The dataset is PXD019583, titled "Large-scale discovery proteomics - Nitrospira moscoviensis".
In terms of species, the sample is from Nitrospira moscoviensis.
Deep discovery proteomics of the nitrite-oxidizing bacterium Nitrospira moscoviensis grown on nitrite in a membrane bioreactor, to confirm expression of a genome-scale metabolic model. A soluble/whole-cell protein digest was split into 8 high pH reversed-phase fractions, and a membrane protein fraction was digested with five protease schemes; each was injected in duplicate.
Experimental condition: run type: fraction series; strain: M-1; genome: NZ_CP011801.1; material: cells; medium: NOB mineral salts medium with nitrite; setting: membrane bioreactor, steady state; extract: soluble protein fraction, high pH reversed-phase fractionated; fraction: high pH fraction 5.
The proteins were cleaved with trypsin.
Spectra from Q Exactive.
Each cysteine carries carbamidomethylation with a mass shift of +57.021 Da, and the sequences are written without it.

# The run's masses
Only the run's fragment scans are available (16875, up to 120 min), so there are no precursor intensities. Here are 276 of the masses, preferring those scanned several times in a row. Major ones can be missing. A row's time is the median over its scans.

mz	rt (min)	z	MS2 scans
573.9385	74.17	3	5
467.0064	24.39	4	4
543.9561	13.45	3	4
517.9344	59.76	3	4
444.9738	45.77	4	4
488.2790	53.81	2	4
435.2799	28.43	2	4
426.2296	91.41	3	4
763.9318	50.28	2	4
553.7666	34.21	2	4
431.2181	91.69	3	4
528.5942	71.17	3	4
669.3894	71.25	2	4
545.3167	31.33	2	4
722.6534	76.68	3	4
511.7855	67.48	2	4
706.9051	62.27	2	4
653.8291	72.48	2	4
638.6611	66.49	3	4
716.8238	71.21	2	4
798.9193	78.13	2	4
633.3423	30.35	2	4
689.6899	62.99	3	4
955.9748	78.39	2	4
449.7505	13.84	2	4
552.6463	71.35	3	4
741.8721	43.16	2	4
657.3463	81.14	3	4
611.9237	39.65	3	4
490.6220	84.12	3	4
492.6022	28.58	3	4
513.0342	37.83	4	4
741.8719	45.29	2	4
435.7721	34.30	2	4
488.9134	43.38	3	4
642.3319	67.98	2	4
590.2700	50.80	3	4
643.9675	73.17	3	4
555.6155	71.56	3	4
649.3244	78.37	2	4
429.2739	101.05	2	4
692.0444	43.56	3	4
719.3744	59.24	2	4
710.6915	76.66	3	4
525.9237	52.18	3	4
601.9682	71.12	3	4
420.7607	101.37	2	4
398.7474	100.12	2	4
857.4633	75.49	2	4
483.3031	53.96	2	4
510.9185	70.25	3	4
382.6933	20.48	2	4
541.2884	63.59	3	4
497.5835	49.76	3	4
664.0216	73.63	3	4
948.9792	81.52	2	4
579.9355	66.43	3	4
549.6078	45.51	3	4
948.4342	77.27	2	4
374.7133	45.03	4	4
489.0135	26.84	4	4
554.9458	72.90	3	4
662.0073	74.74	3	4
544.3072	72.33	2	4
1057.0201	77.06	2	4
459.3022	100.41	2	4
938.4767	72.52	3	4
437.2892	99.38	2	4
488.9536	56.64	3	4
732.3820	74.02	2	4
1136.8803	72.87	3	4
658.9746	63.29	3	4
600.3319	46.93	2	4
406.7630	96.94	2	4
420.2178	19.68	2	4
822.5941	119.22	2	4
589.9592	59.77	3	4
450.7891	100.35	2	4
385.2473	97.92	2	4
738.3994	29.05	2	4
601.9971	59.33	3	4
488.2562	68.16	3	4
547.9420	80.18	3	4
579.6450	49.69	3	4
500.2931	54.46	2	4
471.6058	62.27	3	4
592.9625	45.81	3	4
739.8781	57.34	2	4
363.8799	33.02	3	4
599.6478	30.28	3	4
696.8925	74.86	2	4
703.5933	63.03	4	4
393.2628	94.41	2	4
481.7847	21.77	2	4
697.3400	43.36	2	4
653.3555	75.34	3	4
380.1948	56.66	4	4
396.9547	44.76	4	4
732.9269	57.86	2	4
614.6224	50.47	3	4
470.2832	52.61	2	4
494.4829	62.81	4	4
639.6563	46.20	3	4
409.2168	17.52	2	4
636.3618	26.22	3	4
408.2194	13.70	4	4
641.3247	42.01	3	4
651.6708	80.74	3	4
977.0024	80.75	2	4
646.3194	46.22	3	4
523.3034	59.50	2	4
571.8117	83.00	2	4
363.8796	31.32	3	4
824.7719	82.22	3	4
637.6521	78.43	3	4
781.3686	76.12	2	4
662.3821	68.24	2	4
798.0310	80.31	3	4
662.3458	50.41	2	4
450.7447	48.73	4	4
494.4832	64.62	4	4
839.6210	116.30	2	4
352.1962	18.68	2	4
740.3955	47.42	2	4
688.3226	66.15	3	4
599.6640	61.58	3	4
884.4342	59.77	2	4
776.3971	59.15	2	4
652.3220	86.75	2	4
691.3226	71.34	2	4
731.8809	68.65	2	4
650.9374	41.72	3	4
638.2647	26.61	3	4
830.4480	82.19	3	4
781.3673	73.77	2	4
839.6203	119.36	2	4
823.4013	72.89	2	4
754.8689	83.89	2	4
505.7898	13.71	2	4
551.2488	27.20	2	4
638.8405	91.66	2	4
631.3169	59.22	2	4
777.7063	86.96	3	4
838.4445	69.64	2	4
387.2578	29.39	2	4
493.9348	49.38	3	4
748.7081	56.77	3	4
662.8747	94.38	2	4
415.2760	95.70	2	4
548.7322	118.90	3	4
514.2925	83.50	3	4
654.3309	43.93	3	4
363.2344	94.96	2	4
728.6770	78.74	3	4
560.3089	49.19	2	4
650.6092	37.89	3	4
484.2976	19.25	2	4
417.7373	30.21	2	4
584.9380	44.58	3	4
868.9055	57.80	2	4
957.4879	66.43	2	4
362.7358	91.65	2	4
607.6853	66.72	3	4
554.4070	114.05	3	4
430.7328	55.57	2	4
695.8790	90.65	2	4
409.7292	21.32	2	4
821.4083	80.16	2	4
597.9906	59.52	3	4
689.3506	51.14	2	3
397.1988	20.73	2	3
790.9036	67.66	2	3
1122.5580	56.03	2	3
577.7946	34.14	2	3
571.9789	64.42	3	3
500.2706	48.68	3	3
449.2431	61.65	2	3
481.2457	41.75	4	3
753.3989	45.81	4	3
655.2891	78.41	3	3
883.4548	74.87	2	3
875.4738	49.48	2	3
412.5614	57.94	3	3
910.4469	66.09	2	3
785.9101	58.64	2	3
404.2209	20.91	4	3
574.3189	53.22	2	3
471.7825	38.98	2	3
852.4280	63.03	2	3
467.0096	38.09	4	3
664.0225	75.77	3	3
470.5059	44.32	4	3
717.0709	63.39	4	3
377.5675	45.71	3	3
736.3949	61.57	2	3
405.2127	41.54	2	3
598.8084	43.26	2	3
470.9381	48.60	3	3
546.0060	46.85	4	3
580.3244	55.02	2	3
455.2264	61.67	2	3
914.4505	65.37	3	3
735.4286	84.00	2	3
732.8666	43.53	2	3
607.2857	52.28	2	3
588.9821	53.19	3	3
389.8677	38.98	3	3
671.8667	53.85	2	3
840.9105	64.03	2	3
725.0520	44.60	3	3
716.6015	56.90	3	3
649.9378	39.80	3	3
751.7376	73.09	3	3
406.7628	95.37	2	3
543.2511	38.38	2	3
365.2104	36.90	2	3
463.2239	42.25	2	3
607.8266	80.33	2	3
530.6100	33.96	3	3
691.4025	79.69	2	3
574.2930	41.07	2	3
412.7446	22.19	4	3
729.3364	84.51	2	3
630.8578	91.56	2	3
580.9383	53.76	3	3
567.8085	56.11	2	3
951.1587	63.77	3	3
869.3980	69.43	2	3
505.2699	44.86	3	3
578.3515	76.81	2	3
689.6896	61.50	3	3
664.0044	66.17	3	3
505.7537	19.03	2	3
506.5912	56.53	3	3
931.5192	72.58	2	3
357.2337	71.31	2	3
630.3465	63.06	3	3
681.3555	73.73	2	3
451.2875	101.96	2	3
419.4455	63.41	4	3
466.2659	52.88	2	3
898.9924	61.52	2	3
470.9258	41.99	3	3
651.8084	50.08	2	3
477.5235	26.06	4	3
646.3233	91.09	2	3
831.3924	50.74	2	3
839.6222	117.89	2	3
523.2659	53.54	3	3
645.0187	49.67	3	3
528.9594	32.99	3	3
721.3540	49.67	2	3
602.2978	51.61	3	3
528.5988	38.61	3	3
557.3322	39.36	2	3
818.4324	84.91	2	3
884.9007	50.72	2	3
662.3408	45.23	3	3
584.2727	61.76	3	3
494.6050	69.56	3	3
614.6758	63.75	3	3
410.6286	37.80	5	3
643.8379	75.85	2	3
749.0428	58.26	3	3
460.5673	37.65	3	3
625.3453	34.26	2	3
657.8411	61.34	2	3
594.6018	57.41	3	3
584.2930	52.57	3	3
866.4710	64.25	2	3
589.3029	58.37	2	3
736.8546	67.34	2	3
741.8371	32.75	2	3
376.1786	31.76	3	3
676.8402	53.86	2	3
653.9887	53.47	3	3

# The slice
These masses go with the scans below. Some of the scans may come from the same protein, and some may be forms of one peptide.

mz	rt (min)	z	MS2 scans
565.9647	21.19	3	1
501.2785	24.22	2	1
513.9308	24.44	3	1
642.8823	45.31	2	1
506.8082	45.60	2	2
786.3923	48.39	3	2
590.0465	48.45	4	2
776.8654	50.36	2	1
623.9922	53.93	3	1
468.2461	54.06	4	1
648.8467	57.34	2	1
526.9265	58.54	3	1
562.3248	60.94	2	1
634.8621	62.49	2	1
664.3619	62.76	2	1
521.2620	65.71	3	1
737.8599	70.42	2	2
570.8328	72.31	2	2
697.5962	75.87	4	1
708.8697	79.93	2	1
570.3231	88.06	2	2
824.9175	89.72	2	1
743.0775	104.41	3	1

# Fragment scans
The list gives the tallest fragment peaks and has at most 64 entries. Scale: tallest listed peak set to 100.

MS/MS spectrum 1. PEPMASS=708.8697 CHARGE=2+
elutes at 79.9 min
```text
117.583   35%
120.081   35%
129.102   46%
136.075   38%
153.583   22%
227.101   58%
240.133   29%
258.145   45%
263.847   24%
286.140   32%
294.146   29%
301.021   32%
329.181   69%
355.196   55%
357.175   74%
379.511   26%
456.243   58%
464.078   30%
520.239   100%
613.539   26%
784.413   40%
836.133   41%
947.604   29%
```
Plausible peptides:
#1 N[Deamidated]GLAVLGISAPEKM[Oxidation]: 65%
Ions assigned:
ion	m/z
y4	520.239
b4	357.175
a4	329.181
b5	456.243
int. PEK	355.196
a3	258.145
y8-CH4SO	784.413
b3	286.140
y2	294.146

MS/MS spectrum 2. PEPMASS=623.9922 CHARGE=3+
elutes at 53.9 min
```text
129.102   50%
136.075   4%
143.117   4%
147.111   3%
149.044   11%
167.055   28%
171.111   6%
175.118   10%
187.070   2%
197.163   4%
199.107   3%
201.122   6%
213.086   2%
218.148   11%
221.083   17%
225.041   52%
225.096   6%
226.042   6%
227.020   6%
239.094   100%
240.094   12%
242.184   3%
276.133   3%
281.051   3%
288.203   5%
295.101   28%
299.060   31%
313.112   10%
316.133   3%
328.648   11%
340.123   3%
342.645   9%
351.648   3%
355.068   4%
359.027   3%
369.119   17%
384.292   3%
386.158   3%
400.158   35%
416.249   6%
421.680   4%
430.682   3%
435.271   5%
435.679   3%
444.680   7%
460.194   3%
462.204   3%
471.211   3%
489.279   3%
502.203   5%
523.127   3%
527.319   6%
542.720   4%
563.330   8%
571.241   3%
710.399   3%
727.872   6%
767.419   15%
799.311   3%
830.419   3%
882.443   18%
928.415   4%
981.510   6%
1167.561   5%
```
Plausible peptides:
#1 KLGLDPDTISHYNPTKA: 90%
Ions assigned:
ion	m/z
b16-NH3 2+	882.443
y2	218.148
y2-NH3	201.122
b5	527.319
b13 2+	727.872
y4	416.249
immonium Y	136.075
b2	242.184
y7	830.419

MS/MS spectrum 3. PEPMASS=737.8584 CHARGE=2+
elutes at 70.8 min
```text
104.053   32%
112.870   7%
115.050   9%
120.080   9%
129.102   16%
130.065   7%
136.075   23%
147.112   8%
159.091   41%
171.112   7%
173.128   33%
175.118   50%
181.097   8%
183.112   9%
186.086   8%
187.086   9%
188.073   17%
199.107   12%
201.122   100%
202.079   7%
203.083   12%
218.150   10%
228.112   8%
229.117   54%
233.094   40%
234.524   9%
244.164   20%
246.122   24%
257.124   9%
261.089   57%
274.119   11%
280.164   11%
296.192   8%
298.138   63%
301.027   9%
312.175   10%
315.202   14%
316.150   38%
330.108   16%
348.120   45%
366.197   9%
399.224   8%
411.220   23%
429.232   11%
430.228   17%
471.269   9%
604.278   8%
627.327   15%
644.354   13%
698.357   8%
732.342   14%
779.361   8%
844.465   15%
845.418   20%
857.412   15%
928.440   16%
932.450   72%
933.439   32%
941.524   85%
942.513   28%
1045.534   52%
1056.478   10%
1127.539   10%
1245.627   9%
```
Plausible peptides:
#1 MESWPTVTLDAPK: 90%
Ions assigned:
ion	m/z
y9	941.524
b2	261.089
b3	348.120
immonium W	159.091
a2	233.094
immonium M	104.053
y2	244.164
y4	430.228
y1-H2O	129.102
b3-H2O	330.108
y6-NH3	627.327
y8	844.465
y3	315.202
y6	644.354
y9 2+	471.269
int. PTVT	399.224
y1	147.112
Looks chimeric with: DLSILSLQEYHR, 2+, precursor 737.38. Ions: y1 175.118, b2 229.117, y2 312.175, b3 316.150, b4 429.232, y4 604.278, y5 732.342, y6 845.418, y7 932.450, y8 1045.534

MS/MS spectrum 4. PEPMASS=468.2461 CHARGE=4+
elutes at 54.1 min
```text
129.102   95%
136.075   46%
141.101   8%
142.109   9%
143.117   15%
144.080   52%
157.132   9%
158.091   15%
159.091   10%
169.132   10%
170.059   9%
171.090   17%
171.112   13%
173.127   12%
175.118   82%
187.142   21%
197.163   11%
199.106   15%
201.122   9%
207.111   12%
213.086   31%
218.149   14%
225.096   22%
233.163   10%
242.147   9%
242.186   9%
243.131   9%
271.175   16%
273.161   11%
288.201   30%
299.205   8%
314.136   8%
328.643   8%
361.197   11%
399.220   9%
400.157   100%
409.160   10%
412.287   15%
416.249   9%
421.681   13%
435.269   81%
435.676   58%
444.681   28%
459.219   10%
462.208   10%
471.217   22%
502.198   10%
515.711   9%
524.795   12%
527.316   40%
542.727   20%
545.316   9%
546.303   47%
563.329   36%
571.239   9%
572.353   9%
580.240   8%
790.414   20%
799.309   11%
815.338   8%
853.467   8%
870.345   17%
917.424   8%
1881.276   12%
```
The same neutral mass as scan 2, at another charge and at about the same time. Recurring here: scan 2's b2, b5, y2 and y4.
Plausible peptides:
#1 KLGLDPDTISHYNPTKA: 90%
Ions assigned:
ion	m/z
immonium Y	136.075
b5	527.316
b4	412.287
y2	218.149
b7-H2O 2+	361.197
y8 2+	459.219
y4	416.249
y2-NH3	201.122
y4-NH3	399.220
b2	242.186
b3-H2O 2+	141.101
b3	299.205

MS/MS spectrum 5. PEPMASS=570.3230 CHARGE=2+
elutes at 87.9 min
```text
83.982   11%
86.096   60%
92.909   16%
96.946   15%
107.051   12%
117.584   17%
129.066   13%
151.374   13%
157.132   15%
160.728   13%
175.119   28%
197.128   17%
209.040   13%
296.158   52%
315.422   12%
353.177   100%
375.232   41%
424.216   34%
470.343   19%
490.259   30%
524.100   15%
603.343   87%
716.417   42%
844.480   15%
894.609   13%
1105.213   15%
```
Plausible peptides:
#1 [Gln->pyro-Glu]-QIAGAILDTVR: 99%
Ions assigned:
ion	m/z
b4	353.177
y5	603.343
immonium L/I	86.096
b3	296.158
y3	375.232
b5	424.216
y4	490.259
y1	175.119
a2	197.128
y8	844.480
int. AG	129.066

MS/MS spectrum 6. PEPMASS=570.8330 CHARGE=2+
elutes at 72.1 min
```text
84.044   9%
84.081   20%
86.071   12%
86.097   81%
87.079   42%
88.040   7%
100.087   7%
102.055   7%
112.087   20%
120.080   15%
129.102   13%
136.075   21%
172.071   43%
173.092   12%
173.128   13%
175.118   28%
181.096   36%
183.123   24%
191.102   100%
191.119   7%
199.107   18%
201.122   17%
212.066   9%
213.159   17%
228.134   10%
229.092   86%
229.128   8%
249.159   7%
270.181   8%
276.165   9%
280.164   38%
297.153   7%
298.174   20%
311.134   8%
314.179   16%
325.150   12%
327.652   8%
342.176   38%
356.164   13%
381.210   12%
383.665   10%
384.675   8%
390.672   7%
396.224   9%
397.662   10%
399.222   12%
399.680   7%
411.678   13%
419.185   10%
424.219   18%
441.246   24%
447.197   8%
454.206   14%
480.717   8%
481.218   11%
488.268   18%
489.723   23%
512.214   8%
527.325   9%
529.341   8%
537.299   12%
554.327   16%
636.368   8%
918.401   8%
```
Plausible peptides:
#1 NGGIVIVPTVTA: 99%
Ions assigned:
ion	m/z
y2	191.102
b3	229.092
immonium L/I	86.097
b2	172.071
b4	342.176
int. VPT-H2O	280.164
int. PT-H2O	181.096
b5	441.246
int. VPT	298.174
y5	488.268
b5-NH3	424.219
int. PT	199.107
int. TV	201.122
int. IV	213.159
b6	554.327
a4	314.179
int. TV-CO	173.128
b6-NH3	537.299
y2-H2O	173.092
b4-NH3	325.150
int. PTVT	399.222
int. GGI	228.134
b3-NH3	212.066
int. GIV	270.181
b7-NH3	636.368

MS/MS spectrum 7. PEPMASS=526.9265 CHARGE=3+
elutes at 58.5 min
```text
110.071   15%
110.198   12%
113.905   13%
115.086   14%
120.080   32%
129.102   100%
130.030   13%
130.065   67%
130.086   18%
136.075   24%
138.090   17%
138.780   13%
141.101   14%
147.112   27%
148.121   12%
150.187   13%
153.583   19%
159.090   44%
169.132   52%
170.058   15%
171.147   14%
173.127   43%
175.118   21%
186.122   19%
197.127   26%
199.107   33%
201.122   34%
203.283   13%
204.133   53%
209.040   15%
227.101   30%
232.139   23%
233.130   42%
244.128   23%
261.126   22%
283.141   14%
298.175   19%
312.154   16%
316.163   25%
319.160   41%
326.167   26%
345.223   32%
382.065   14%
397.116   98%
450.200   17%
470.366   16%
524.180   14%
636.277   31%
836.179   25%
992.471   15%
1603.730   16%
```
Plausible peptides:
#1 M[Oxidation]LEPVDKIWMDGK with an M+1 precursor: 99%
Ions assigned:
ion	m/z
y1-H2O	129.102
y2	204.133
immonium W	159.090
a2	233.130
y3	319.160
y5	636.277
y1	147.112
b3-CH4SO	326.167
b2-CH4SO	197.127
b2	261.126
y2-H2O	186.122
y1-NH3	130.086
y4	450.200
int. PVD	312.154

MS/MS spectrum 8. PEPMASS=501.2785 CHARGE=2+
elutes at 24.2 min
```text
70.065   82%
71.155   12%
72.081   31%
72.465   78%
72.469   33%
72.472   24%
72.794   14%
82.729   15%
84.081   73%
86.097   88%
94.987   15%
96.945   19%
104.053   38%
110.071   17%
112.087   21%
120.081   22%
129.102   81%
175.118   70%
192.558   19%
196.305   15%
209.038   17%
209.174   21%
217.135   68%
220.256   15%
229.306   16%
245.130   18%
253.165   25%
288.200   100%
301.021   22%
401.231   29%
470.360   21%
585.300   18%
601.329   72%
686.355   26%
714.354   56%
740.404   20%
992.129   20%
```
Plausible peptides:
#1 MLRPSELR: 95%
Ions assigned:
ion	m/z
y2	288.200
immonium L/I	86.097
immonium P	70.065
y5	601.329
y1	175.118
a2	217.135
b6	714.354
immonium M	104.053
b3	401.231
immonium R-NH3	112.087
y6-NH3	740.404
b2	245.130

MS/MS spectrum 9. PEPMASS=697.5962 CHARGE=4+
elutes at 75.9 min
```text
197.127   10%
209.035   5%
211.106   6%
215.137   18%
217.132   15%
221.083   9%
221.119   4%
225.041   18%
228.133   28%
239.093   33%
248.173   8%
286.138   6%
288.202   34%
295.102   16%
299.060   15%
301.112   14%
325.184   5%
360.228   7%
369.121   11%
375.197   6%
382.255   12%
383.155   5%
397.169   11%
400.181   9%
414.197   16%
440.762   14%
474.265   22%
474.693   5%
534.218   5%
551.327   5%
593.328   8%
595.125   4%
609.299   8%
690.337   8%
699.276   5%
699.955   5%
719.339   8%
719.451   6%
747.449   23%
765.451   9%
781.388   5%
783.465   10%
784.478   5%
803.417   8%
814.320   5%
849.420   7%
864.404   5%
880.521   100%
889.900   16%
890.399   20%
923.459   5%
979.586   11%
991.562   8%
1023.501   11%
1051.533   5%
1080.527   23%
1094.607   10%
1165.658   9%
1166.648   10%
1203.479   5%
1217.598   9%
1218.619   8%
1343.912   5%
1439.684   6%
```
Plausible peptides:
#1 ELLGRPVPFPEDGYHGGYITDVAER: 90%
Ions assigned:
ion	m/z
b7-H2O	747.449
y10	1080.527
y4	474.265
y16 2+ isotope	890.399
a2	215.137
y16 2+	889.900
y9	1023.501
b7	765.451
y11	1217.598
y6	690.337
y11 2+	609.299
y7	803.417
b9-H2O	991.562
y13 2+	719.339
int. DVA	286.138
y3	375.197
b6-NH3 2+	325.184
b5-H2O	551.327
Looks chimeric with: LNADVPPLVADLR, 2+, precursor 696.89. Ions: b2 228.133, y2 288.202, b4 414.197, y7 783.465, y8 880.521, y9 979.586, y11 1165.658

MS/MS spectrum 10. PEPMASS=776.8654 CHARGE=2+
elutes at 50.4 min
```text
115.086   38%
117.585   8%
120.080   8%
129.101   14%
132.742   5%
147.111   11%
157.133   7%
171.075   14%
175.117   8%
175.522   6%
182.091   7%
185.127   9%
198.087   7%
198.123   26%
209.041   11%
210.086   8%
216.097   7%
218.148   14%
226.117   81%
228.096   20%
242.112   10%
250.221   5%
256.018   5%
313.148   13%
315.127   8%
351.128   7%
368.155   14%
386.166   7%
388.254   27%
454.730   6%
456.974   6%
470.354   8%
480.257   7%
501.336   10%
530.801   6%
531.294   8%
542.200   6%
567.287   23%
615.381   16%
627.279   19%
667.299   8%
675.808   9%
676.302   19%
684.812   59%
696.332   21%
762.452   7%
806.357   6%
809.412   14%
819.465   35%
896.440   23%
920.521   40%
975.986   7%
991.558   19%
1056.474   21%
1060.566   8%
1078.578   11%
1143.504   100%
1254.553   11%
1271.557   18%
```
Plausible peptides:
#1 LAPQSCSLESSFAR: 90%
Ions assigned:
ion	m/z
y10	1143.504
y12 2+	684.812
y8	896.440
y5	567.287
y9	1056.474
y6	696.332
y12-NH3 2+	676.302
y11-H2O 2+	627.279
y11	1271.557
y7	809.412
int. PQS	313.148
y11-NH3	1254.553
b2	185.127
y12-H2O 2+	675.808
y1	175.117
immonium F	120.080
a2	157.133
y4	480.257

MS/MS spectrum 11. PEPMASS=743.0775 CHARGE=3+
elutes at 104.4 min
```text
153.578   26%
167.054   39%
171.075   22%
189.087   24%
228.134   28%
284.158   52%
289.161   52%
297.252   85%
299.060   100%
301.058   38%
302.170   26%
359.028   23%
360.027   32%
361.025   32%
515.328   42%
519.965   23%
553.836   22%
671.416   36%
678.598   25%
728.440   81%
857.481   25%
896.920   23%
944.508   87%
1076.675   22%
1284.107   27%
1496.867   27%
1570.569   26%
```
Plausible peptides:
#1 STLLNIIAGLDTASEGGVLLGGR: 90%
Ions assigned:
ion	m/z
y10	944.508
y8	728.440
b3-H2O	284.158
y3	289.161
y5	515.328
y7	671.416
int. LN	228.134
b3	302.170
y9	857.481
b2	189.087
b2-H2O	171.075

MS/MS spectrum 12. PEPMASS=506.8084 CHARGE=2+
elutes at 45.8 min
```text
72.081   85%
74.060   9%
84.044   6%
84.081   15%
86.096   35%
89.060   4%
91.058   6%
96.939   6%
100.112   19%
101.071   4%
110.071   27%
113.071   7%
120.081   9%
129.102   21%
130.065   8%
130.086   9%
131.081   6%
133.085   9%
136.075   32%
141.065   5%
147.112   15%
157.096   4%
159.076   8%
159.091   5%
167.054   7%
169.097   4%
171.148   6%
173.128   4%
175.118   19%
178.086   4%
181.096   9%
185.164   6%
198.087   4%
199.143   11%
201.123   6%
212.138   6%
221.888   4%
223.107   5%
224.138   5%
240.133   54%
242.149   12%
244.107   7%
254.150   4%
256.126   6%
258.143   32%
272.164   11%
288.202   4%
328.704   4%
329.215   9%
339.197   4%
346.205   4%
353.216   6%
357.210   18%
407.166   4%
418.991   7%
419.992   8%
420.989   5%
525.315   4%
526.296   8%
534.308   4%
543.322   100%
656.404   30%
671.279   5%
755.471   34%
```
Plausible peptides:
#1 GTVVIPASLR: 99%
Ions assigned:
ion	m/z
y5	543.322
immonium V	72.081
b3-H2O	240.133
immonium L/I	86.096
y7	755.471
b3	258.143
y6	656.404
y1	175.118
b4	357.210
int. VV	199.143
y5 2+	272.164
a4	329.215
immonium T	74.060
b2	159.076
y5-NH3	526.296
int. VV-CO	171.148
int. TV	201.123
a2	131.081
int. PAS	256.126
b2-H2O	141.065
y2	288.202
int. TV-CO	173.128
int. PA	169.097
b4-H2O	339.197
y6 2+	328.704
y5-H2O	525.315

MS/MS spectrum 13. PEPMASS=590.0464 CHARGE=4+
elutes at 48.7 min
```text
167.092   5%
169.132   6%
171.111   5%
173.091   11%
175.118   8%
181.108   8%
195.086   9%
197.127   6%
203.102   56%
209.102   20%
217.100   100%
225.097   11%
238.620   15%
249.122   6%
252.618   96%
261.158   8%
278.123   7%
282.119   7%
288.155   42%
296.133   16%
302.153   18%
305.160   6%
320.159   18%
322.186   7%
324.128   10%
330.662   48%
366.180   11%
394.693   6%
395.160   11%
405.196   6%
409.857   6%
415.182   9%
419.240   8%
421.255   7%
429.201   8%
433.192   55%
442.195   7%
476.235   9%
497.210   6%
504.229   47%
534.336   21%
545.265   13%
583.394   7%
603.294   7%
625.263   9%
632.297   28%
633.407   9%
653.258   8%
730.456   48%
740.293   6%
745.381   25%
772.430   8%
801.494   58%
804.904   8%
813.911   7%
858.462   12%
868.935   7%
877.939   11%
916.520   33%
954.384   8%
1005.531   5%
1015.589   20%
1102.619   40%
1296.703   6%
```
Plausible peptides:
#1 HASHAVGAGSADGHSVDAPVLVRF: 99%
Ions assigned:
ion	m/z
b4 2+	217.100
b5 2+	252.618
y7	801.494
b4	433.192
y6	730.456
b7 2+	330.662
b5	504.229
y10	1102.619
y8	916.520
y4	534.336
b2	209.102
y9	1015.589
b6 2+	302.153
b3	296.133
y18 2+	877.939
int. SH	225.097
b8 2+	366.180
b4-H2O	415.182
int. GH	195.086
a5	476.235
y5	633.407
b10-H2O 2+	429.201
y16-H2O 2+	804.904
a2	181.108
b3-H2O	278.123
y2	322.186
y16 2+	813.911
y18-H2O 2+	868.935
b6	603.294
y3	421.255
int. GHS	282.119
y2-NH3	305.160
int. PV	197.127
int. PV-CO	169.132
a4	405.196
y12	1296.703
b9 2+	394.693
int. AV	171.111
int. GH-CO	167.092

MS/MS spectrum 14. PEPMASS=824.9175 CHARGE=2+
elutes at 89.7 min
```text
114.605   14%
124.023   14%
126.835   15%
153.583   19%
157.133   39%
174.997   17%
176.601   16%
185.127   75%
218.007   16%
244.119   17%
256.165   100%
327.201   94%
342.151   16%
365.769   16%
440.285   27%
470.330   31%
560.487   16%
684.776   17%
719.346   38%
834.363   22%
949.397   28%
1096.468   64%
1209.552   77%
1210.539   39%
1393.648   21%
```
Plausible peptides:
#1 ALAAILFDDEANMVR: 99%
Ions assigned:
ion	m/z
b3	256.165
b4	327.201
y10	1209.552
b2	185.127
y9	1096.468
a2	157.133
y6	719.346
y8	949.397
b5	440.285

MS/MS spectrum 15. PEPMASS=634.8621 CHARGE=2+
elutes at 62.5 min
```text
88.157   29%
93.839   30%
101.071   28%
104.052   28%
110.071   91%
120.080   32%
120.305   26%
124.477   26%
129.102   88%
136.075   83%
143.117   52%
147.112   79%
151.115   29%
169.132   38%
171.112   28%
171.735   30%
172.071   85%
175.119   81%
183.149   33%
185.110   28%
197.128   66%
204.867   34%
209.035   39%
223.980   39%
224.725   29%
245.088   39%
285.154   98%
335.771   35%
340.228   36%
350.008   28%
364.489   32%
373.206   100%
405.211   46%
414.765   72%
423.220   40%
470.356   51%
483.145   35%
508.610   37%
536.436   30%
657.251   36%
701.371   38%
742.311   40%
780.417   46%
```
Plausible peptides:
#1 NGLAVLGISAPEK: 90%
Ions assigned:
ion	m/z
y3	373.206
b3	285.154
y1-H2O	129.102
b2	172.071
y1	147.112

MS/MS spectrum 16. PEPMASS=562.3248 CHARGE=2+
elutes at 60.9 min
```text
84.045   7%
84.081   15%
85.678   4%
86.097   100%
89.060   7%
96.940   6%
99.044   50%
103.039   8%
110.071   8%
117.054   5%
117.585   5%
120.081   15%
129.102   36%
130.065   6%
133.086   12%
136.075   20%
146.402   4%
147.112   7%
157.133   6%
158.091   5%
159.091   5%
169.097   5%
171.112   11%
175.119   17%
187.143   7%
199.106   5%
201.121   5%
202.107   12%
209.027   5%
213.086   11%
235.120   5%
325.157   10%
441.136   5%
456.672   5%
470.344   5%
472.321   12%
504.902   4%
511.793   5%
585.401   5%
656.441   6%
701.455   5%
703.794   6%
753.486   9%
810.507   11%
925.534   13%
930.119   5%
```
Plausible peptides:
#1 TPDGPALALLR: 99%
Ions assigned:
ion	m/z
immonium L/I	86.097
y1	175.119
y9	925.534
y4	472.321
y8	810.507
a2	171.112
y7	753.486
y6	656.441
y1-NH3	158.091
b2	199.106
y5	585.401
y10 2+	511.793

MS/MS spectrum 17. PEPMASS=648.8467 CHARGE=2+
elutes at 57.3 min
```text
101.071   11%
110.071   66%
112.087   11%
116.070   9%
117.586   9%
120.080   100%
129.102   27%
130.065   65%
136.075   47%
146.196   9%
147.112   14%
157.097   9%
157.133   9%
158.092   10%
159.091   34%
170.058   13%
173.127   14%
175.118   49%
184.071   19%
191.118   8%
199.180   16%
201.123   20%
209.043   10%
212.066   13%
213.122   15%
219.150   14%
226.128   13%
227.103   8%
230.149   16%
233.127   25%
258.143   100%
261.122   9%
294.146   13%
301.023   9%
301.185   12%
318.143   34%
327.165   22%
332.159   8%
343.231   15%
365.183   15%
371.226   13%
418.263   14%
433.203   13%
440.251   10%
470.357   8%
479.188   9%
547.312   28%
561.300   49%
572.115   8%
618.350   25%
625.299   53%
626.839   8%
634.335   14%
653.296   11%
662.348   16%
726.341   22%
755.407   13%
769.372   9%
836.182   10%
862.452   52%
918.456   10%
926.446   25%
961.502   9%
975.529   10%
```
Plausible peptides:
#1 SGLISITPYAM[Oxidation]K: 99%
Ions assigned:
ion	m/z
b3	258.143
y5	625.299
y5-CH4SO	561.300
immonium Y	136.075
y1-H2O	129.102
y6	726.341
y6-CH4SO	662.348
a3	230.149
y3	365.183
a4	343.231
y1	147.112
int. TPYA	433.203
y2	294.146
b4	371.226
y3-CH4SO	301.185
b5-H2O	440.251
int. PYA	332.159

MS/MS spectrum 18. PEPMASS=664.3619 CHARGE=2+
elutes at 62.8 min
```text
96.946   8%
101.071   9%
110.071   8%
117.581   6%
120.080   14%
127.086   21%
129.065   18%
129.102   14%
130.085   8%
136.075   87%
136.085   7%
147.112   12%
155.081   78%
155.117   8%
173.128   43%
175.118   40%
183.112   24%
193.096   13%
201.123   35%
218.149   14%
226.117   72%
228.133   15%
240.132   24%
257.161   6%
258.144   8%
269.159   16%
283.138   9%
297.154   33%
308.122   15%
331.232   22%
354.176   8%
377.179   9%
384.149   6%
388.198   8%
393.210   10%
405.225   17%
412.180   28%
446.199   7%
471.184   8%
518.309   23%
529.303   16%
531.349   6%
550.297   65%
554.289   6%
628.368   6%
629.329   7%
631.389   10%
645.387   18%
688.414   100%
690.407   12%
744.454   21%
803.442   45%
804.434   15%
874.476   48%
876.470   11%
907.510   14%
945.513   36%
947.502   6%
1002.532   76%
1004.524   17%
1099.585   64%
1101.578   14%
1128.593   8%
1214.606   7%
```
Plausible peptides:
#1 ISGYYVNSILAK: 99%
Ions assigned:
ion	m/z
immonium Y	136.075
a2	173.128
b2	201.123
b2-H2O	183.112
b3-H2O	240.132
y3	331.232
y7	744.454
y6	645.387
int. SGY	308.122
y1-H2O	129.102
y2	218.149
y8	907.510
y1	147.112
int. YVN	377.179
int. SGYY	471.184
y1-NH3	130.085
b3	258.144
y5	531.349
y6-NH3	628.368

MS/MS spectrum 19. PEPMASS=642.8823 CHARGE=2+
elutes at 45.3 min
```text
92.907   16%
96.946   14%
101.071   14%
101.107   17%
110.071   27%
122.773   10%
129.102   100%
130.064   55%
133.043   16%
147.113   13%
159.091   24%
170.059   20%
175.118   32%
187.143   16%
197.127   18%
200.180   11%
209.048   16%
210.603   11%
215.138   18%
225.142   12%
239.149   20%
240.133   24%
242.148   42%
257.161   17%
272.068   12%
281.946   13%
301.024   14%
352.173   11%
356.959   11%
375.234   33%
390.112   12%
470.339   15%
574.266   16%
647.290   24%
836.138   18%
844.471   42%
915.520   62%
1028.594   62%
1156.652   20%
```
Plausible peptides:
#1 KQIAGAILDTVR: 90%
Ions assigned:
ion	m/z
y9	915.520
y10	1028.594
int. IAG	242.148
y3	375.234
y1	175.118
b2-NH3	240.133
y11	1156.652
b2-H2O	239.149
a1	101.107
b2	257.161
immonium Q	101.071

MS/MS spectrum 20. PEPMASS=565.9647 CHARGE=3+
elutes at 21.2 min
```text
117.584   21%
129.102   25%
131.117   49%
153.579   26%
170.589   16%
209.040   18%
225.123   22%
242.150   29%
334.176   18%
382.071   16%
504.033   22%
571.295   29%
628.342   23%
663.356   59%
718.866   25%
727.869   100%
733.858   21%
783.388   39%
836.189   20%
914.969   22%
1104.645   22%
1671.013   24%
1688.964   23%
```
Plausible peptides:
#1 LQEALQTASSHAQRR: 60%
Ions assigned:
ion	m/z
y13 2+	727.869
y12 2+	663.356
y14-NH3 2+	783.388
y10 2+	571.295
b2	242.150
y13-H2O 2+	718.866
b2-NH3	225.123

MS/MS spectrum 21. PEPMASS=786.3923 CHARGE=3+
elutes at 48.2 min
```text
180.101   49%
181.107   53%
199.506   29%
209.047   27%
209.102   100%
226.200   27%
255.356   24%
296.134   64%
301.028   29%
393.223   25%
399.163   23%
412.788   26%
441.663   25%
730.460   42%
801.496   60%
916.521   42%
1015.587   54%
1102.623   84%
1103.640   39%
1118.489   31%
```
The same neutral mass as scan 13, at another charge and at about the same time. Recurring here: that scan's b2, b3, y6, y7, y8, y9 and y10.
Plausible peptides:
#1 HASHAVGAGSADGHSVDAPVLVRF: 90%
Ions assigned:
ion	m/z
b2	209.102
y10	1102.623
b3	296.134
y7	801.496
y9	1015.587
a2	181.107
y6	730.460
y8	916.521
b13	1118.489

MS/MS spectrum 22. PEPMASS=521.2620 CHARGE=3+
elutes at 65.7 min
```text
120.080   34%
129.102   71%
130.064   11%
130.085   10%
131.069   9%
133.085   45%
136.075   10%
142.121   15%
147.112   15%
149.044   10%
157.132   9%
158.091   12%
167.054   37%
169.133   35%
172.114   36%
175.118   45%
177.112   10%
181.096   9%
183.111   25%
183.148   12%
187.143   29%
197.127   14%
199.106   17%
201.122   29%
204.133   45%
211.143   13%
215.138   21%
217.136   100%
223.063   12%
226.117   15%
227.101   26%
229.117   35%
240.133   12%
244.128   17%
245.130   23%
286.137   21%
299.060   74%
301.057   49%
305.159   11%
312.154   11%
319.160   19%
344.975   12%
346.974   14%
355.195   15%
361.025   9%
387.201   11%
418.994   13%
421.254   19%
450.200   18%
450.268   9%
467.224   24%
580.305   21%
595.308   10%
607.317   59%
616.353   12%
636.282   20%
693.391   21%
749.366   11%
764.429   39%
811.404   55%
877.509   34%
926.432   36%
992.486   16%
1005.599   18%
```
Plausible peptides:
#1 MLEPVDKIWMDGK: 99%
Ions assigned:
ion	m/z
a2	217.136
y1-H2O	129.102
y2	204.133
b2	245.130
y5	636.282
y3	319.160
y4	450.200
y8	992.486
y1	147.112
y6	749.366
y1-NH3	130.085
Looks chimeric with: LDGFGEVFR, 2+, precursor 520.26. Ions: y1 175.118, b2 229.117, b3 286.137, y3 421.254, y5 607.317, y7 811.404, y8 926.432

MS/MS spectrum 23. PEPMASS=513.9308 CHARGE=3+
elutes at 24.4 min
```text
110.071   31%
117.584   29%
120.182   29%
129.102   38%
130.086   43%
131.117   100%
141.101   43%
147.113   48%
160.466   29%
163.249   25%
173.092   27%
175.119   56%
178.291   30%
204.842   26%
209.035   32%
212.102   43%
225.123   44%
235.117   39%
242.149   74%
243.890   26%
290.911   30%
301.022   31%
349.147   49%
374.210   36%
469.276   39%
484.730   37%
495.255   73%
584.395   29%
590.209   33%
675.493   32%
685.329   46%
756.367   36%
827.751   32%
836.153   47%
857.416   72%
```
Plausible peptides:
#1 LQEALQTASSHAQR: 90%
Ions assigned:
ion	m/z
b2	242.149
y8	857.416
y1	175.119
y6	685.329
b2-NH3	225.123
y9-NH3 2+	484.730
y3	374.210
y7	756.367
immonium H	110.071

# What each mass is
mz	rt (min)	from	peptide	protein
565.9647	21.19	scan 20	LQEALQTASSHAQRR (uncertain)	clpB, if the peptide is right
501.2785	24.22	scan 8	MLRPSELR	Putative helicase (A0A0K2GGT4)
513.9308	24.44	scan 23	LQEALQTASSHAQR	clpB
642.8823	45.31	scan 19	KQIAGAILDTVR	ilvE
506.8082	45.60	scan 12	GTVVIPASLR	SpoVT-AbrB domain-containing protein (A0A0K2GF10)
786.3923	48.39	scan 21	HASHAVGAGSADGHSVDAPVLVRF	ABC transporter, ATP-binding protein NrtD (A0A0K2G9Q5)
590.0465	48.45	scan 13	HASHAVGAGSADGHSVDAPVLVRF	ABC transporter, ATP-binding protein NrtD (A0A0K2G9Q5)
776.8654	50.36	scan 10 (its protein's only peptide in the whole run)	LAPQSCSLESSFAR	Uncharacterized protein (A0A0K2G7F9) (rests on one peptide)
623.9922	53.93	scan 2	KLGLDPDTISHYNPTKA	SpoVT-AbrB domain-containing protein (A0A0K2GF10)
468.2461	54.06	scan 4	KLGLDPDTISHYNPTKA	SpoVT-AbrB domain-containing protein (A0A0K2GF10)
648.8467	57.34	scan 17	SGLISITPYAM[Oxidation]K	Putative helicase (A0A0K2GGT4)
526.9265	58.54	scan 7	M[Oxidation]LEPVDKIWMDGK with an M+1 precursor	ilvE
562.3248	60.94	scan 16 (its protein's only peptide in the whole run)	TPDGPALALLR	Xre family DNA binding protein (A0A0K2G8J6) (rests on one peptide)
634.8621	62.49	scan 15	NGLAVLGISAPEK	argS
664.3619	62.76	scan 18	ISGYYVNSILAK	ilvE
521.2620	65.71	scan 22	MLEPVDKIWMDGK	ilvE
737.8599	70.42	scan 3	MESWPTVTLDAPK	argS
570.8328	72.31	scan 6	NGGIVIVPTVTA	clpB
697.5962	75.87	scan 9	ELLGRPVPFPEDGYHGGYITDVAER	argS
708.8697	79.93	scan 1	N[Deamidated]GLAVLGISAPEKM[Oxidation] (uncertain)	argS, if the peptide is right
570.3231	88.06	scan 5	[Gln->pyro-Glu]-QIAGAILDTVR	ilvE
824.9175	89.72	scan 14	ALAAILFDDEANMVR	clpB
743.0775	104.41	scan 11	STLLNIIAGLDTASEGGVLLGGR	ABC transporter, ATP-binding protein NrtD (A0A0K2G9Q5)

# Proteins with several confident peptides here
- Scans 2, 4 and 12: 2 peptides of SpoVT-AbrB domain-containing protein (NITMOv2_3142, A0A0K2GF10). These scans cover residues 12-21 and 82-98 of its 98 residues.
- Scans 3, 9 and 15: 3 peptides of Arginine--tRNA ligase (argS, A0A0K2GGE3). These scans cover residues 32-44, 194-218 and 563-575 of its 576 residues. Scan 1 may belong here too.
- Scans 5, 7, 18, 19 and 22: 4 peptides of Branched-chain-amino-acid aminotransferase (ilvE, A0A0K2GA12). These scans cover residues 1-13, 76-87 and 159-170 of its 304 residues.
- Scans 6, 14 and 23: 3 peptides of Chaperone protein ClpB (clpB, A0A0K2GCG7). These scans cover residues 10-23, 620-634 and 854-865 of its 865 residues. Scan 20 may belong here too.
- Scans 8 and 17: 2 peptides of Putative helicase (NITMOv2_3787, A0A0K2GGT4). These scans cover residues 50-61 and 217-224 of its 593 residues.
- Scans 11, 13 and 21: 2 peptides of ABC transporter, ATP-binding protein NrtD (NITMOv2_1273, A0A0K2G9Q5). These scans cover residues 49-71 and 257-280 of its 280 residues.